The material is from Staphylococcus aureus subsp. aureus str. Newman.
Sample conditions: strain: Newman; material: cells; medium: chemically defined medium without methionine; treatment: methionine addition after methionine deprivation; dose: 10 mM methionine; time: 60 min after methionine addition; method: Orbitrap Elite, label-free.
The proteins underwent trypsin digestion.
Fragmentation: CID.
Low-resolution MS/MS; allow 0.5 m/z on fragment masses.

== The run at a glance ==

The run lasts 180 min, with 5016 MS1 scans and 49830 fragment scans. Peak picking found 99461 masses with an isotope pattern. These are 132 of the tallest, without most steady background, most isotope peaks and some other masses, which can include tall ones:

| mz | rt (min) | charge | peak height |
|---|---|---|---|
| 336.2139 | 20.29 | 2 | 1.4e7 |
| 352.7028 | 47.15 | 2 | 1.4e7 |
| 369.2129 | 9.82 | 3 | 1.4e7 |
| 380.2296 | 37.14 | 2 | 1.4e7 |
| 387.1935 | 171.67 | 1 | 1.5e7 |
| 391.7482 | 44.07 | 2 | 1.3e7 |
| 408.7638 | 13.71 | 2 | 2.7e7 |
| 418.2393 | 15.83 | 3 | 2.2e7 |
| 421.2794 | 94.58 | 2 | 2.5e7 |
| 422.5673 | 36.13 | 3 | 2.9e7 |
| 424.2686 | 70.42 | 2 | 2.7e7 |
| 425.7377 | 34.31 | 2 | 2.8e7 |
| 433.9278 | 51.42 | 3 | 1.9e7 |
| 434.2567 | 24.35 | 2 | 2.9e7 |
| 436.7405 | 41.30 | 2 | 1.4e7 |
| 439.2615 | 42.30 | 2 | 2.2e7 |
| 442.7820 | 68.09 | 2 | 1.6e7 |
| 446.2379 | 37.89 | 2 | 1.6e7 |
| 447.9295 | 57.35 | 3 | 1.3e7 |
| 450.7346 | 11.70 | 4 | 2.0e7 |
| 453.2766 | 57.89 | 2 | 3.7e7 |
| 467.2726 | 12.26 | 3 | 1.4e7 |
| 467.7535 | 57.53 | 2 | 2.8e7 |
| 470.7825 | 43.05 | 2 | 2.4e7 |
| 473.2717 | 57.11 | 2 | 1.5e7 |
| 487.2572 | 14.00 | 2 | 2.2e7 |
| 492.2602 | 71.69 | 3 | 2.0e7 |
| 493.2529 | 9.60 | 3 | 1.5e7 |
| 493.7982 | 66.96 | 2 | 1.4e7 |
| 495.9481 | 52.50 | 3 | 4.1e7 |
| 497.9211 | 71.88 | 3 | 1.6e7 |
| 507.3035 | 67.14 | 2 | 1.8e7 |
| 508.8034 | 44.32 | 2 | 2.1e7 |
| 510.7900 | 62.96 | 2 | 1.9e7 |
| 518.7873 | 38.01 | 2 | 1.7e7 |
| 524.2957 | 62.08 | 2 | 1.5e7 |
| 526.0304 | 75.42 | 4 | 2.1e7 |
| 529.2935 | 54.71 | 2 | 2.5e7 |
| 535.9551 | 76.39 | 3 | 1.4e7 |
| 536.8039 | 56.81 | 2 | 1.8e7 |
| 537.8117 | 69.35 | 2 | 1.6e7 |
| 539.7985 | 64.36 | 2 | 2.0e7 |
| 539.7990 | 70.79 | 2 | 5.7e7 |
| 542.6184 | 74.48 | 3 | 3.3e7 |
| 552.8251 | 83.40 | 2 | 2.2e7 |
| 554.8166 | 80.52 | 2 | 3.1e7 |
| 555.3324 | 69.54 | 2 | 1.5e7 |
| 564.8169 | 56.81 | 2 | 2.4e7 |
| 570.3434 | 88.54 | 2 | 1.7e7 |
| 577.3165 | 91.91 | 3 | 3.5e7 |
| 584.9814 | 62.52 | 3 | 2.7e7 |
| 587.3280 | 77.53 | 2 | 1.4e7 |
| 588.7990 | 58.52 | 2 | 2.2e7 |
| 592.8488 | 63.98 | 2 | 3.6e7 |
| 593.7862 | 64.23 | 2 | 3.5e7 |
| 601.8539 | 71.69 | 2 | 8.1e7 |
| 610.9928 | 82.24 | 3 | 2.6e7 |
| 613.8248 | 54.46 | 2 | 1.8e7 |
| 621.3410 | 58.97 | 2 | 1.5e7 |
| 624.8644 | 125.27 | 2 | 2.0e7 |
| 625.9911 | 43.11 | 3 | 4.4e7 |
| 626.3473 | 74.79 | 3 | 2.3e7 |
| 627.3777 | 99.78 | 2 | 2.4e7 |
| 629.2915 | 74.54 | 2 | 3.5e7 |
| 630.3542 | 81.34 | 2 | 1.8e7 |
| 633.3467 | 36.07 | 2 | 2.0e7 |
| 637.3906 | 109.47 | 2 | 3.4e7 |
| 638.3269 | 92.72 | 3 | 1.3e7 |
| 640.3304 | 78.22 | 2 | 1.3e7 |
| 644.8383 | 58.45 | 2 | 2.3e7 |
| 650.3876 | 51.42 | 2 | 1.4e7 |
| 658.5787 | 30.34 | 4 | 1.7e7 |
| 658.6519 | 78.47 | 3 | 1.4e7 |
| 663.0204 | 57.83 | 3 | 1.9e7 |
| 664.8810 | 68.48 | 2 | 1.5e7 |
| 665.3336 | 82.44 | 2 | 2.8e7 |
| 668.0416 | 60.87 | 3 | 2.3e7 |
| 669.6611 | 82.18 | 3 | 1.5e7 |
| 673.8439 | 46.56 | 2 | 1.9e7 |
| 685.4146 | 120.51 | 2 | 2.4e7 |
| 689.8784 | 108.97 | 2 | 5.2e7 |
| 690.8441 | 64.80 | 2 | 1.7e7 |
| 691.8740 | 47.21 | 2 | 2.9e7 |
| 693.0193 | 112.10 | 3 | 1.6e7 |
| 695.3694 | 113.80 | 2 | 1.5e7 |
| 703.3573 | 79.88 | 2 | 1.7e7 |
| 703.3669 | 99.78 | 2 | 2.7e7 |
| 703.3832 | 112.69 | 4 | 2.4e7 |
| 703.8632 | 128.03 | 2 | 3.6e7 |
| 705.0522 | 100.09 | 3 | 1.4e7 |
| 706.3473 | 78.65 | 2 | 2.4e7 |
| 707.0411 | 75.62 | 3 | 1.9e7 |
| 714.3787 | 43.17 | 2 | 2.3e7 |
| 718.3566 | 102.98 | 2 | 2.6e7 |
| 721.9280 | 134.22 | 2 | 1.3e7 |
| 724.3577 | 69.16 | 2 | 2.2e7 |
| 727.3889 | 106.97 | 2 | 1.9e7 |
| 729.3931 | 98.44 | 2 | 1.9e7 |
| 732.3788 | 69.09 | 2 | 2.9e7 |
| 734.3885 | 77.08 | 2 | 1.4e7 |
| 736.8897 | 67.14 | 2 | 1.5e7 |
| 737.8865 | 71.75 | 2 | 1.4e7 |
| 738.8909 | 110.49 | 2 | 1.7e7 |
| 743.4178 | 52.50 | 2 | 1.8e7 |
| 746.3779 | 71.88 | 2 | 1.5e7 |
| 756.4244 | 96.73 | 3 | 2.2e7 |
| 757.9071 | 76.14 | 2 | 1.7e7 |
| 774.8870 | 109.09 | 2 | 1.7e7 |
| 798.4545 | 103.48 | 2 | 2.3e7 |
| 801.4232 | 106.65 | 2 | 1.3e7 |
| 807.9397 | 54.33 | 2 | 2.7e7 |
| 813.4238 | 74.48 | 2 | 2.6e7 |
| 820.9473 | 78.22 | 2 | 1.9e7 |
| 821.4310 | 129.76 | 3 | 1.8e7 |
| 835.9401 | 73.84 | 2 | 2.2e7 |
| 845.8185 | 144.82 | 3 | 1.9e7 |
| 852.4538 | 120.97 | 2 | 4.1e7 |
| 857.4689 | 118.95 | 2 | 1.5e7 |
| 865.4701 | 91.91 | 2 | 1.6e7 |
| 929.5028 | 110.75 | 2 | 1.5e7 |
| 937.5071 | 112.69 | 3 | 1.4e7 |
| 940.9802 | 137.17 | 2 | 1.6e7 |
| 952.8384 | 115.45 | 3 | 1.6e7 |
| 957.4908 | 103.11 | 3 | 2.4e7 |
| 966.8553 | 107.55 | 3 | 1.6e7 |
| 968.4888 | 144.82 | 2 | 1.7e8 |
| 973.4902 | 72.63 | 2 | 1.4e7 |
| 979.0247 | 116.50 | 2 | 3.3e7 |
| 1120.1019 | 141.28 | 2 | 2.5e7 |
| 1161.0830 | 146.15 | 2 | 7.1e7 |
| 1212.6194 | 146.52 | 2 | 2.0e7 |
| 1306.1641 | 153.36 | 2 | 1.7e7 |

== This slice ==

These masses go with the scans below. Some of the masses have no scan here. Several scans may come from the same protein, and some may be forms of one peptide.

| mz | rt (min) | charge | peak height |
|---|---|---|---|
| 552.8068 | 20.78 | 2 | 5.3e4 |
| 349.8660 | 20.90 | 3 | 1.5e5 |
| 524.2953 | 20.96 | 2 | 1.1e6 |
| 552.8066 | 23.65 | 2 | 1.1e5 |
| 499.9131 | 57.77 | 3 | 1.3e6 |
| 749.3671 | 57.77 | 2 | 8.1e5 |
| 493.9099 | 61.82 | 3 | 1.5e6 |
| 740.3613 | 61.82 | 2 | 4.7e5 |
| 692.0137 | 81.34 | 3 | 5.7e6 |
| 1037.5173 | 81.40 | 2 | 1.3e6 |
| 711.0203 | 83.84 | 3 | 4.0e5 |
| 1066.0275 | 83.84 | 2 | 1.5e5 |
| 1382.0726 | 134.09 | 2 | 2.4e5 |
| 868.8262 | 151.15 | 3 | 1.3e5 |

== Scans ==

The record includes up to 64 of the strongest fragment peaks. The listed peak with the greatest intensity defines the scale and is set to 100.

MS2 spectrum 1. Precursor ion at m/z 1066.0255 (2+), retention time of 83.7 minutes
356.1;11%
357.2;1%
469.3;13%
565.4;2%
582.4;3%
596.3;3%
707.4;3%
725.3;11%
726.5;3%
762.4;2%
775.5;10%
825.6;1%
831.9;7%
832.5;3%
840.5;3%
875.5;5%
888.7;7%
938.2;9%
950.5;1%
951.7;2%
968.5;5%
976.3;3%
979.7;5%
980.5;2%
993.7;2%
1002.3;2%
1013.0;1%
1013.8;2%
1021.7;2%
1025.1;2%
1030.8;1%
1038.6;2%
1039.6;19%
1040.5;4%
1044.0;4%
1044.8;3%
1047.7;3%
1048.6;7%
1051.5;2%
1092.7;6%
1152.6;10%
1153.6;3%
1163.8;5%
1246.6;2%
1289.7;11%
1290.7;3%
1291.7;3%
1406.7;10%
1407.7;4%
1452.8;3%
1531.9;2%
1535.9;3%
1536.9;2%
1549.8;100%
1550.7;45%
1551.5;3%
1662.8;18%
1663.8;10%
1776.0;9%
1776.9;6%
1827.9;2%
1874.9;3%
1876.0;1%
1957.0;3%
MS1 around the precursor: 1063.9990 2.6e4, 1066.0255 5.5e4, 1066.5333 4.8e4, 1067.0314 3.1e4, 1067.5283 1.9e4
Candidate peptides: {"[Carbamidomethyl]-AQVILPYHLAQDEYEER": "favoured, 70%"}
Labelled peaks: y(4) at 596.3 | y(5) +E at 725.3 | y(6) +D at 840.5 | y(7) +Q at 968.5 | y(8) +A at 1039.6 | y(9) +L at 1152.6 | y(10) +H at 1289.7 | y(11) +Y at 1452.8 | y(12) +P at 1549.8 | y(12)^2 at 775.5 | y(13) +L at 1662.8 | y(13)^2 at 831.9 | y(14) +I at 1776.0 | y(14)^2 at 888.7 | y(15) +V at 1874.9 | y(15)^2 at 938.2 | y(16)^2 +Q at 1002.3 | b(3) +[Carbamidomethyl]-AQV at 356.1 | b(4) +I at 469.3 | b(5) +L at 582.4 | b(8) +PYH at 979.7 | b(9) +L at 1092.7 | b(10) +A at 1163.8 | b(12) +QD at 1406.7 | b(13) +E at 1535.9 | b(15) +YE at 1827.9 | b(16) +E at 1957.0 | y(5)-18 at 707.4 | y(7)-18 at 950.5 | b(7)-17 at 825.6 | a(8) at 951.7 | b(3) iso1 at 357.2 | y(5) iso1 at 726.5 | b(8) iso1 at 980.5 | y(8) iso1 at 1040.5 | y(9) iso1 at 1153.6 | y(10) iso1 at 1290.7 | b(12) iso1 at 1407.7 | b(13) iso1 at 1536.9 | y(12) iso1 at 1550.7 | y(13) iso1 at 1663.8 | y(14) iso1 at 1776.9 | y(15) iso1 at 1876.0

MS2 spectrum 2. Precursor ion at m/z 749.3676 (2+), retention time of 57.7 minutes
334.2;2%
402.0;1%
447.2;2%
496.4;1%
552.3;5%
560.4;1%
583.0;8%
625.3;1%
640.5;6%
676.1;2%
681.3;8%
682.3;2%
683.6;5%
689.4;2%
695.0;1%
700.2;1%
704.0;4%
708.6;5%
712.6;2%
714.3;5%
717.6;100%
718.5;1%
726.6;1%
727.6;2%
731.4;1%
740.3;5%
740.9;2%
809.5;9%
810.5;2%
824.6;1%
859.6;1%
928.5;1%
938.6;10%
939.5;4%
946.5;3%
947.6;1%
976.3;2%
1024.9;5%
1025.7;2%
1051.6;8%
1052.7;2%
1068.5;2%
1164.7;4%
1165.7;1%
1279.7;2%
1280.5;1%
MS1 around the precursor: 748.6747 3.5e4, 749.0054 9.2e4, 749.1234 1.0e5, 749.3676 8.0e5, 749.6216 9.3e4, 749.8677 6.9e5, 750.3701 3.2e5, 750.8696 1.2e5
Candidate peptides: {"M[Oxidation]ADLLEKETFER": "secure, 99%"}
Labelled peaks: y(4) at 552.3 | y(5) +E at 681.3 | y(6) +K at 809.5 | y(7) +E at 938.6 | y(8) +L at 1051.6 | y(9) +L at 1164.7 | y(9)^2 at 583.0 | y(10)^2 +D at 640.5 | b(3) +M[Oxidation]AD at 334.2 | b(6) +LLE at 689.4 | b(8) +KE at 946.5 | y(5) iso1 at 682.3 | y(6) iso1 at 810.5 | y(7) iso1 at 939.5 | b(8) iso1 at 947.6 | y(8) iso1 at 1052.7 | y(9) iso1 at 1165.7

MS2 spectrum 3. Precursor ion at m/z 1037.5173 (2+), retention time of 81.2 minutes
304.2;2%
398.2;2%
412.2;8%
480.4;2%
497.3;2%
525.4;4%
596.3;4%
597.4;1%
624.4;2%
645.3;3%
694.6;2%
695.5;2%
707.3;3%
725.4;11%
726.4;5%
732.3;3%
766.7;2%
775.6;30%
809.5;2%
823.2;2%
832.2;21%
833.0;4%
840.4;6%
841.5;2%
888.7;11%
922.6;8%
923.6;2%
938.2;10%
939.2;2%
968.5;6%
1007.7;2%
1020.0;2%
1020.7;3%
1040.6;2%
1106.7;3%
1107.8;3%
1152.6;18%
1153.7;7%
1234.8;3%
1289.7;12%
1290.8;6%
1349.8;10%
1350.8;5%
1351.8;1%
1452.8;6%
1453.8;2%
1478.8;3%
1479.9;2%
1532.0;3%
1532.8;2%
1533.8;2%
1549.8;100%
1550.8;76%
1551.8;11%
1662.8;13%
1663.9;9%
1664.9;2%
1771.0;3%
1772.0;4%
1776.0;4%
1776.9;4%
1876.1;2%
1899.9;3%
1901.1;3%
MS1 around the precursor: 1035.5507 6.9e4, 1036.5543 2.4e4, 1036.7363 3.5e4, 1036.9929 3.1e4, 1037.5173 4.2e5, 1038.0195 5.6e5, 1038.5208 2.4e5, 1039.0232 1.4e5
Candidate peptides: {"AQVILPYHLAQDEYEER": "secure, 99%"}
Labelled peaks: y(2) +ER at 304.2 | y(4) +YE at 596.3 | y(5) +E at 725.4 | y(6) +D at 840.4 | y(7) +Q at 968.5 | y(9) +LA at 1152.6 | y(10) +H at 1289.7 | y(10)^2 at 645.3 | y(11) +Y at 1452.8 | y(12) +P at 1549.8 | y(12)^2 at 775.6 | y(13) +L at 1662.8 | y(13)^2 at 832.2 | y(14) +I at 1776.0 | y(14)^2 at 888.7 | y(15)^2 +V at 938.2 | b(4) at 412.2 | b(5) +L at 525.4 | b(8) +PYH at 922.6 | b(10) +LA at 1106.7 | b(11) +Q at 1234.8 | b(12) +D at 1349.8 | b(13) +E at 1478.8 | b(15) +YE at 1771.0 | b(16) +E at 1899.9 | y(5)-18 at 707.3 | a(5) at 497.3 | y(4) iso1 at 597.4 | y(5) iso1 at 726.4 | y(6) iso1 at 841.5 | b(8) iso1 at 923.6 | y(9) iso1 at 1153.7 | y(10) iso1 at 1290.8 | b(12) iso1 at 1350.8 | y(11) iso1 at 1453.8 | b(13) iso1 at 1479.9 | y(12) iso1 at 1550.8 | y(13) iso1 at 1663.9 | b(15) iso1 at 1772.0 | y(14) iso1 at 1776.9

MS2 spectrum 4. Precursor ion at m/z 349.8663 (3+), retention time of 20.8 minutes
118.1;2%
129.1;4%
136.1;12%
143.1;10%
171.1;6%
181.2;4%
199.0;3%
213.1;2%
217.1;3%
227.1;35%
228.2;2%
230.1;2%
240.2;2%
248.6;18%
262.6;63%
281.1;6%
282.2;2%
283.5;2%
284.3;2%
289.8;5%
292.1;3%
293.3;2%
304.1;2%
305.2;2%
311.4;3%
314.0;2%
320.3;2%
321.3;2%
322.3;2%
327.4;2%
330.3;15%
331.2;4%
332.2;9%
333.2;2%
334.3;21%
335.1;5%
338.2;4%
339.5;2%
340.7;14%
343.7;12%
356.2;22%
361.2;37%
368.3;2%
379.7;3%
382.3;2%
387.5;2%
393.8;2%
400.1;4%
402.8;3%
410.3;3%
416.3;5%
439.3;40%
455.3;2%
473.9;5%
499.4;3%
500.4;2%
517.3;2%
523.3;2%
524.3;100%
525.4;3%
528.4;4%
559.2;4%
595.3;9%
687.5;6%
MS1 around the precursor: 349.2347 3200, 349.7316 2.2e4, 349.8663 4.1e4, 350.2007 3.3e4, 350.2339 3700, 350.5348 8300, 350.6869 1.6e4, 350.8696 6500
Candidate peptides: {"KGIGPAYVDK": "secure, 99%"}
Labelled peaks: y(3) +VDK at 361.2 | y(4) +Y at 524.3 | y(5) +A at 595.3 | b(4) at 356.2 | b(5)^2 +P at 227.1 | y(1)-18 at 129.1 | b(6)^2 or y(4)^2 at 262.6 | imm. Y at 136.1 | y(4) iso1 at 525.4

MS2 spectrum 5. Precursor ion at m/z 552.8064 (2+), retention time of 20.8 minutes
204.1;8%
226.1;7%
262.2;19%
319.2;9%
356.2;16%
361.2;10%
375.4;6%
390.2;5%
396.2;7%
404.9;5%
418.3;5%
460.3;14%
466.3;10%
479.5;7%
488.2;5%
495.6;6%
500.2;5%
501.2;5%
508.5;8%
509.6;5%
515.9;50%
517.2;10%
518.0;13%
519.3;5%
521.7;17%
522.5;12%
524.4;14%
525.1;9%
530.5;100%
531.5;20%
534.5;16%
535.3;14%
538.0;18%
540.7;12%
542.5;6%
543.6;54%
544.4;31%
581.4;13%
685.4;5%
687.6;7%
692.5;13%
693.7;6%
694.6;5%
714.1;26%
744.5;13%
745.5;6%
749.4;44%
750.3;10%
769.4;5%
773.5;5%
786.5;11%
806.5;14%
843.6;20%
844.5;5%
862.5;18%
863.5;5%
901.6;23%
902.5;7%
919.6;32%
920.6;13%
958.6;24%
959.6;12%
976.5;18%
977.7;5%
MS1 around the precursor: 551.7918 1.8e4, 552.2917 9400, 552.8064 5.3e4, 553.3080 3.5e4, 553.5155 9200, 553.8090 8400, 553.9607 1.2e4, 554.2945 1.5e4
Candidate peptides: {"[Carbamidomethyl]-KGIGPAYVDK": "uncertain, 50%", "K[Carbamidomethyl]GIGPAYVDK": "outside chance, 20%"}
Labelled peaks under the best match: y(2) +DK at 262.2 | y(3) +V at 361.2 | y(4) +Y at 524.4 | y(6) +PA at 692.5 | y(7) +G at 749.4 | y(7)^2 at 375.4 | y(8) +I at 862.5 | y(9) +G at 919.6 | y(9)^2 at 460.3 | b(3) +[Carbamidomethyl]-KGI at 356.2 | b(6) +GPA at 581.4 | b(7) +Y at 744.5 | b(8) +V at 843.6 | b(9) +D at 958.6 | y(9)-18 at 901.6 | b(2)-17 at 226.1 | b(4)-17 at 396.2 | precursor-18^2 at 543.6 | y(6) iso1 at 693.7 | b(7) iso1 at 745.5 | y(7) iso1 at 750.3 | y(8) iso1 at 863.5 | y(9) iso1 at 920.6 | b(9) iso1 at 959.6

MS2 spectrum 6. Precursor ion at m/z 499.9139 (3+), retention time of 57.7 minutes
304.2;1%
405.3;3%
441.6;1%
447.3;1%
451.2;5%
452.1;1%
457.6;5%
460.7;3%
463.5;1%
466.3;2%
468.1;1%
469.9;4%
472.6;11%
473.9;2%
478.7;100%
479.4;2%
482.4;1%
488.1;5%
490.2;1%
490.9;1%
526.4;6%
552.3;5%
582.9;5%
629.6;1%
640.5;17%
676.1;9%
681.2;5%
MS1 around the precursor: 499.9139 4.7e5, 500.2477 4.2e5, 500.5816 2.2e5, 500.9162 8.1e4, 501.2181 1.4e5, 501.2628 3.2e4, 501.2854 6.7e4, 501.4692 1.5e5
Same neutral mass as scan 2, at another charge and at about the same time. Recurring here: scan 2's y(4), y(5), y(9)^2 and y(10)^2.
Candidate peptides: {"M[Oxidation]ADLLEKETFER": "secure, 99%"}
Labelled peaks: y(3) +FER at 451.2 | y(4) +T at 552.3 | y(5) +E at 681.2 | y(6)^2 +K at 405.3 | y(7)^2 +E at 469.9 | y(8)^2 +L at 526.4 | y(9)^2 +L at 582.9 | y(10)^2 +D at 640.5 | y(11)^2 +A at 676.1 | y(7)-18^2 at 460.7 | y(3) iso1 at 452.1

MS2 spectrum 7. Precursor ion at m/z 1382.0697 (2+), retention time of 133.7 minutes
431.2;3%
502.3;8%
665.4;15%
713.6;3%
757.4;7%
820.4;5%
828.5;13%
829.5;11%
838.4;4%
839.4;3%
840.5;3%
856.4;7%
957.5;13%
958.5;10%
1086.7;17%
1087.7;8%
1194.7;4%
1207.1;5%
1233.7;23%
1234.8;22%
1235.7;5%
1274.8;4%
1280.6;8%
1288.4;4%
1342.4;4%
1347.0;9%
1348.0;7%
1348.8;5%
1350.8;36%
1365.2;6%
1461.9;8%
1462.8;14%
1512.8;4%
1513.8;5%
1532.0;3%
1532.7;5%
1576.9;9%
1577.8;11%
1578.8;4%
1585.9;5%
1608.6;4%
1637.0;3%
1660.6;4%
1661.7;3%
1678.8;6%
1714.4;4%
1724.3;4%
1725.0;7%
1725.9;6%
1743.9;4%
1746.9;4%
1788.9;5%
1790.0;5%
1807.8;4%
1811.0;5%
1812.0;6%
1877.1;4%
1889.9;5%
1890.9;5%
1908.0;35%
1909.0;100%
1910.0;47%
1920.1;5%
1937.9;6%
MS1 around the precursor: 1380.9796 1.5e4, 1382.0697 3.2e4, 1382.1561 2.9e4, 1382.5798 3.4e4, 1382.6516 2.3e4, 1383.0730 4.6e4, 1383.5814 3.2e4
Candidate peptides: {"GM[Oxidation]FNETC[Carbamidomethyl]PSFDDIFEEYYAAGQR": "secure, 99%"}
Labelled peaks: y(4) at 431.2 | y(5) +A at 502.3 | y(6) +Y at 665.4 | y(7) +Y at 828.5 | y(8) +E at 957.5 | y(9) +E at 1086.7 | y(10) +F at 1233.7 | y(11) +I at 1347.0 | y(12) +D at 1461.9 | y(13) +D at 1576.9 | y(15) +SF at 1811.0 | y(16) +P at 1908.0 | b(7) at 856.4 | y(16)-18 at 1889.9 | b(7)-18 at 838.4 | b(13)-18 at 1512.8 | b(13)-17 at 1513.8 | b(14)-17 at 1660.6 | b(15)-18 at 1788.9 | y(8) iso1 at 958.5 | y(9) iso1 at 1087.7 | y(10) iso1 at 1234.8 | y(11) iso1 at 1348.0 | y(13) iso1 at 1577.8 | b(14)-17 iso1 at 1661.7 | b(15)-18 iso1 at 1790.0 | y(15) iso1 at 1812.0

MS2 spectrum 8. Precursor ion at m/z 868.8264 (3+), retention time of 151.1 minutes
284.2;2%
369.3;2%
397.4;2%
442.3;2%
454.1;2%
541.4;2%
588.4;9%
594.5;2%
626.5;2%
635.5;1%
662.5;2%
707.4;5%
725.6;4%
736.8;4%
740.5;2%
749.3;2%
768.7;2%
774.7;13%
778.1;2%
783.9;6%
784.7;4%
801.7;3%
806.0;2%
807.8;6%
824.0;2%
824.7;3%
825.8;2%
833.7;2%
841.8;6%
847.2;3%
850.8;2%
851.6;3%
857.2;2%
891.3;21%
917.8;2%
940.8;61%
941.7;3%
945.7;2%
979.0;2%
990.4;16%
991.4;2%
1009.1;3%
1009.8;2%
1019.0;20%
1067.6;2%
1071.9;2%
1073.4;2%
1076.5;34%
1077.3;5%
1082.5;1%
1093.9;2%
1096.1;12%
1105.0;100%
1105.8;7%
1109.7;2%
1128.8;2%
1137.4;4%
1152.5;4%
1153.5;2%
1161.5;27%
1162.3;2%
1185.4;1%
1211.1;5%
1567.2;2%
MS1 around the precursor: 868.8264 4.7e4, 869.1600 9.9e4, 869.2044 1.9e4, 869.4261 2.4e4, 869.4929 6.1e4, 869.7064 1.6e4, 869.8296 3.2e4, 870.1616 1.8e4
Candidate peptides: {"LAVIGN[Deamidated]GVVVDPVALLKELDGLNER": "probable, 85%"}
Labelled peaks: y(5) at 588.4 | y(14)^2 at 783.9 | y(15)^2 +D at 841.8 | y(16)^2 +V at 891.3 | y(17)^2 +V at 940.8 | y(18)^2 +V at 990.4 | y(19)^2 +G at 1019.0 | y(20)^2 +N[Deamidated] at 1076.5 | y(21)^2 +G at 1105.0 | y(21)^3 at 736.8 | y(22)^2 +I at 1161.5 | y(22)^3 at 774.7 | b(3) +LAV at 284.2 | b(7) at 626.5 | b(8) +V at 725.6 | b(9) +V at 824.7 | b(20)^2 at 1009.1 | b(8)-18 at 707.4 | b(9) iso1 at 825.8

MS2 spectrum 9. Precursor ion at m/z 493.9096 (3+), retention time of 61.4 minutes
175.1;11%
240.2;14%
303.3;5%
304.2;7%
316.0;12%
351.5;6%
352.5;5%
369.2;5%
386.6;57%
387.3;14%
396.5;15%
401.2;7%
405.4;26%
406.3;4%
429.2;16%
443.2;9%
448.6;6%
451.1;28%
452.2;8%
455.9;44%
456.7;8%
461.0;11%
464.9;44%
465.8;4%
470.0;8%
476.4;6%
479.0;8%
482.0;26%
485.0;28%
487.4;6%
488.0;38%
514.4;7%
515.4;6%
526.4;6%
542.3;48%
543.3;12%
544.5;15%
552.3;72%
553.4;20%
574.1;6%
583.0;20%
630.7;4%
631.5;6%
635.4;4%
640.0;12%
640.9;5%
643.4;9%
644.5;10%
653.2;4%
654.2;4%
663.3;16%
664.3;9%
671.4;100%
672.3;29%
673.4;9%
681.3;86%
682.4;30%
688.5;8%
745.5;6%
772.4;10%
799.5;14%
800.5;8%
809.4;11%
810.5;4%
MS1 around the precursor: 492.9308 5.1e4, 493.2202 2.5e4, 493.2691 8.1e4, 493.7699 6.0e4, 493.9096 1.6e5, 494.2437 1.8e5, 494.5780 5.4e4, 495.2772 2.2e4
Compared with scan 6, the neutral mass is about 18.01 Da lighter. Recurring here: that scan's y(3), y(4), y(5), y(6)^2, y(7)^2, y(8)^2 and y(9)^2. Moved by the same mass, divided by the ion's charge: that scan's y(10)^2 to 631.5.
Candidate peptides: {"M[Oxidation]AD[Dehydrated]LLEKETFER": "probable, 90%"}
Labelled peaks: y(1) +R at 175.1 | y(2) +E at 304.2 | y(3) +F at 451.1 | y(4) +T at 552.3 | y(5) +E at 681.3 | y(6) +K at 809.4 | y(6)^2 at 405.4 | y(7)^2 +E at 470.0 | y(8)^2 +L at 526.4 | y(9)^2 +L at 583.0 | y(10)^2 +D[Dehydrated] at 631.5 | b(3) +M[Oxidation]AD[Dehydrated] at 316.0 | b(4) +L at 429.2 | b(5) +L at 542.3 | b(6) +E at 671.4 | b(7) +K at 799.5 | b(8)^2 +E at 464.9 | y(5)-18 at 663.3 | b(8)-18^2 at 455.9 | b(11)-18^2 at 644.5 | a(4) at 401.2 | precursor-18^3 at 488.0 | y(3) iso1 at 452.2 | b(5) iso1 at 543.3 | y(4) iso1 at 553.4 | b(6) iso1 at 672.3 | y(5) iso1 at 682.4 | b(7) iso1 at 800.5 | y(6) iso1 at 810.5

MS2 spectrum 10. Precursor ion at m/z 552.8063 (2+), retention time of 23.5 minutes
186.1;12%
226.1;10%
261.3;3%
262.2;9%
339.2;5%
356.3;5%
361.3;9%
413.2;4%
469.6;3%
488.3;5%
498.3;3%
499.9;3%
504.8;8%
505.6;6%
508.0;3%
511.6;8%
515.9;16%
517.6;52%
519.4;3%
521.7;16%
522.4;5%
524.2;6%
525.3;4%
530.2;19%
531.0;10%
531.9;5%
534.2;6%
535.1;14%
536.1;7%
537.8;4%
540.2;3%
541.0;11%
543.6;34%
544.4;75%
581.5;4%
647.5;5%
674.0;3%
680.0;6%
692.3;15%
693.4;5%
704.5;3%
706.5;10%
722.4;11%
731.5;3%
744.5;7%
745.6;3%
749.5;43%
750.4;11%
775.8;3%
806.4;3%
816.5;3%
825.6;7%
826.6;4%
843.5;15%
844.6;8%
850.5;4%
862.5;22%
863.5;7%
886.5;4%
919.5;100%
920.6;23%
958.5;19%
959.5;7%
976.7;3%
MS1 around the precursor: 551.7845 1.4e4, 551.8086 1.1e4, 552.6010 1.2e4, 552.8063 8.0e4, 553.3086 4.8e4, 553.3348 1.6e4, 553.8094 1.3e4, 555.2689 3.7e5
Compared with scan 4, this peptide measures about 57.02 Da heavier. Shared peaks include scan 4's y(3) and y(4). Moved by the same mass: scan 4's b(4) to 413.2.
Candidate peptides: {"[Carbamidomethyl]-KGIGPAYVDK": "uncertain, 55%", "K[Carbamidomethyl]GIGPAYVDK": "outside chance, 20%"}
Labelled peaks under the best match: y(2) +DK at 262.2 | y(3) +V at 361.3 | y(4) +Y at 524.2 | y(6) +PA at 692.3 | y(7) +G at 749.5 | y(8) +I at 862.5 | y(9) +G at 919.5 | b(1) +[Carbamidomethyl]-K at 186.1 | b(3) +GI at 356.3 | b(4) +G at 413.2 | b(6) +PA at 581.5 | b(7) +Y at 744.5 | b(8) +V at 843.5 | b(9) +D at 958.5 | y(7)-18 at 731.5 | b(2)-17 at 226.1 | b(3)-17 at 339.2 | precursor-18^2 at 543.6 | y(6) iso1 at 693.4 | b(7) iso1 at 745.6 | y(7) iso1 at 750.4 | y(8) iso1 at 863.5 | y(9) iso1 at 920.6 | b(9) iso1 at 959.5

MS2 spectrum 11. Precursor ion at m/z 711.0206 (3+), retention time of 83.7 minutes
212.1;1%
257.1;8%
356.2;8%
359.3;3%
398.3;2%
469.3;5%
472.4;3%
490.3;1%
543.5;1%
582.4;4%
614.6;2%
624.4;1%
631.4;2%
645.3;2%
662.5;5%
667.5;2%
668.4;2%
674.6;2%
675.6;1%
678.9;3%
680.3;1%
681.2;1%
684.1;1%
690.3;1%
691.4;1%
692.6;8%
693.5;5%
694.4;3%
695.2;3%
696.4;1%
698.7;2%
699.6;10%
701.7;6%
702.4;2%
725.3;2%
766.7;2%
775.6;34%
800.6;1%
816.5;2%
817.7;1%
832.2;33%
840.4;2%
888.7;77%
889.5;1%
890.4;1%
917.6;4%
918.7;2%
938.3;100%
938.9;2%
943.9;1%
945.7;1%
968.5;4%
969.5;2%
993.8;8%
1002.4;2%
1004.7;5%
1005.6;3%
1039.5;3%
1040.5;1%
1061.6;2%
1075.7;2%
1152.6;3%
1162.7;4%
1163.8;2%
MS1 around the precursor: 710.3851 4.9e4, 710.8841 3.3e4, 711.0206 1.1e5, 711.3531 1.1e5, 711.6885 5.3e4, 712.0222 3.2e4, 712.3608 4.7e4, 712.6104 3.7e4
Relative to scan 3, this peptide measures about 57.02 Da heavier. Shared peaks include scan 3's y(6), y(7), y(9), y(12)^2, y(13)^2, y(14)^2 and y(15)^2. Shifted by that mass: scan 3's b(4) to 469.3.
Candidate peptides: {"[Carbamidomethyl]-AQVILPYHLAQDEYEER": "probable, 85%"}
Labelled peaks: y(6) at 840.4 | y(7) +Q at 968.5 | y(8) +A at 1039.5 | y(9) +L at 1152.6 | y(12)^2 +PYH at 775.6 | y(13)^2 +L at 832.2 | y(14)^2 +I at 888.7 | y(15)^2 +V at 938.3 | b(2) +[Carbamidomethyl]-AQ at 257.1 | b(3) +V at 356.2 | b(4) +I at 469.3 | y(16)-17^2 at 993.8 | y(7) iso1 at 969.5 | y(8) iso1 at 1040.5

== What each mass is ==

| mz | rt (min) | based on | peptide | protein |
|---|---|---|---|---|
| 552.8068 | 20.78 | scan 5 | [Carbamidomethyl]-KGIGPAYVDK (only a guess) | purA, if the peptide is right |
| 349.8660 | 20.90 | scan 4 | KGIGPAYVDK | purA |
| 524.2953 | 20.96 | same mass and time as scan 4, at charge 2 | KGIGPAYVDK | purA |
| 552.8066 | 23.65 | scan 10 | [Carbamidomethyl]-KGIGPAYVDK (uncertain) | purA, if the peptide is right |
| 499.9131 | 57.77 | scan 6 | M[Oxidation]ADLLEKETFER | purA |
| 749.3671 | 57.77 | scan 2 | M[Oxidation]ADLLEKETFER | purA |
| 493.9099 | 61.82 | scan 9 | M[Oxidation]AD[Dehydrated]LLEKETFER | purA |
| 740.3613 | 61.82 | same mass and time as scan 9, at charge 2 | M[Oxidation]AD[Dehydrated]LLEKETFER | purA |
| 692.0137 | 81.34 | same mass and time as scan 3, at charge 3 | AQVILPYHLAQDEYEER | purA |
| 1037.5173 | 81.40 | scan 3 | AQVILPYHLAQDEYEER | purA |
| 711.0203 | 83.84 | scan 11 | [Carbamidomethyl]-AQVILPYHLAQDEYEER | purA |
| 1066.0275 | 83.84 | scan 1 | [Carbamidomethyl]-AQVILPYHLAQDEYEER (uncertain) | purA, if the peptide is right |
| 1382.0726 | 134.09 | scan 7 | GM[Oxidation]FNETC[Carbamidomethyl]PSFDDIFEEYYAAGQR | purA |
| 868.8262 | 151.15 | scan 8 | LAVIGN[Deamidated]GVVVDPVALLKELDGLNER | purA |

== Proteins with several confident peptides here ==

- Scans 2, 3, 4, 6, 7, 8, 9 and 11: 5 peptides of Adenylosuccinate synthetase (purA, P65884). These scans cover residues 65-89, 102-118, 130-139, 147-158 and 173-195 of its 427 residues. Scans 1, 5 and 10 may belong here too.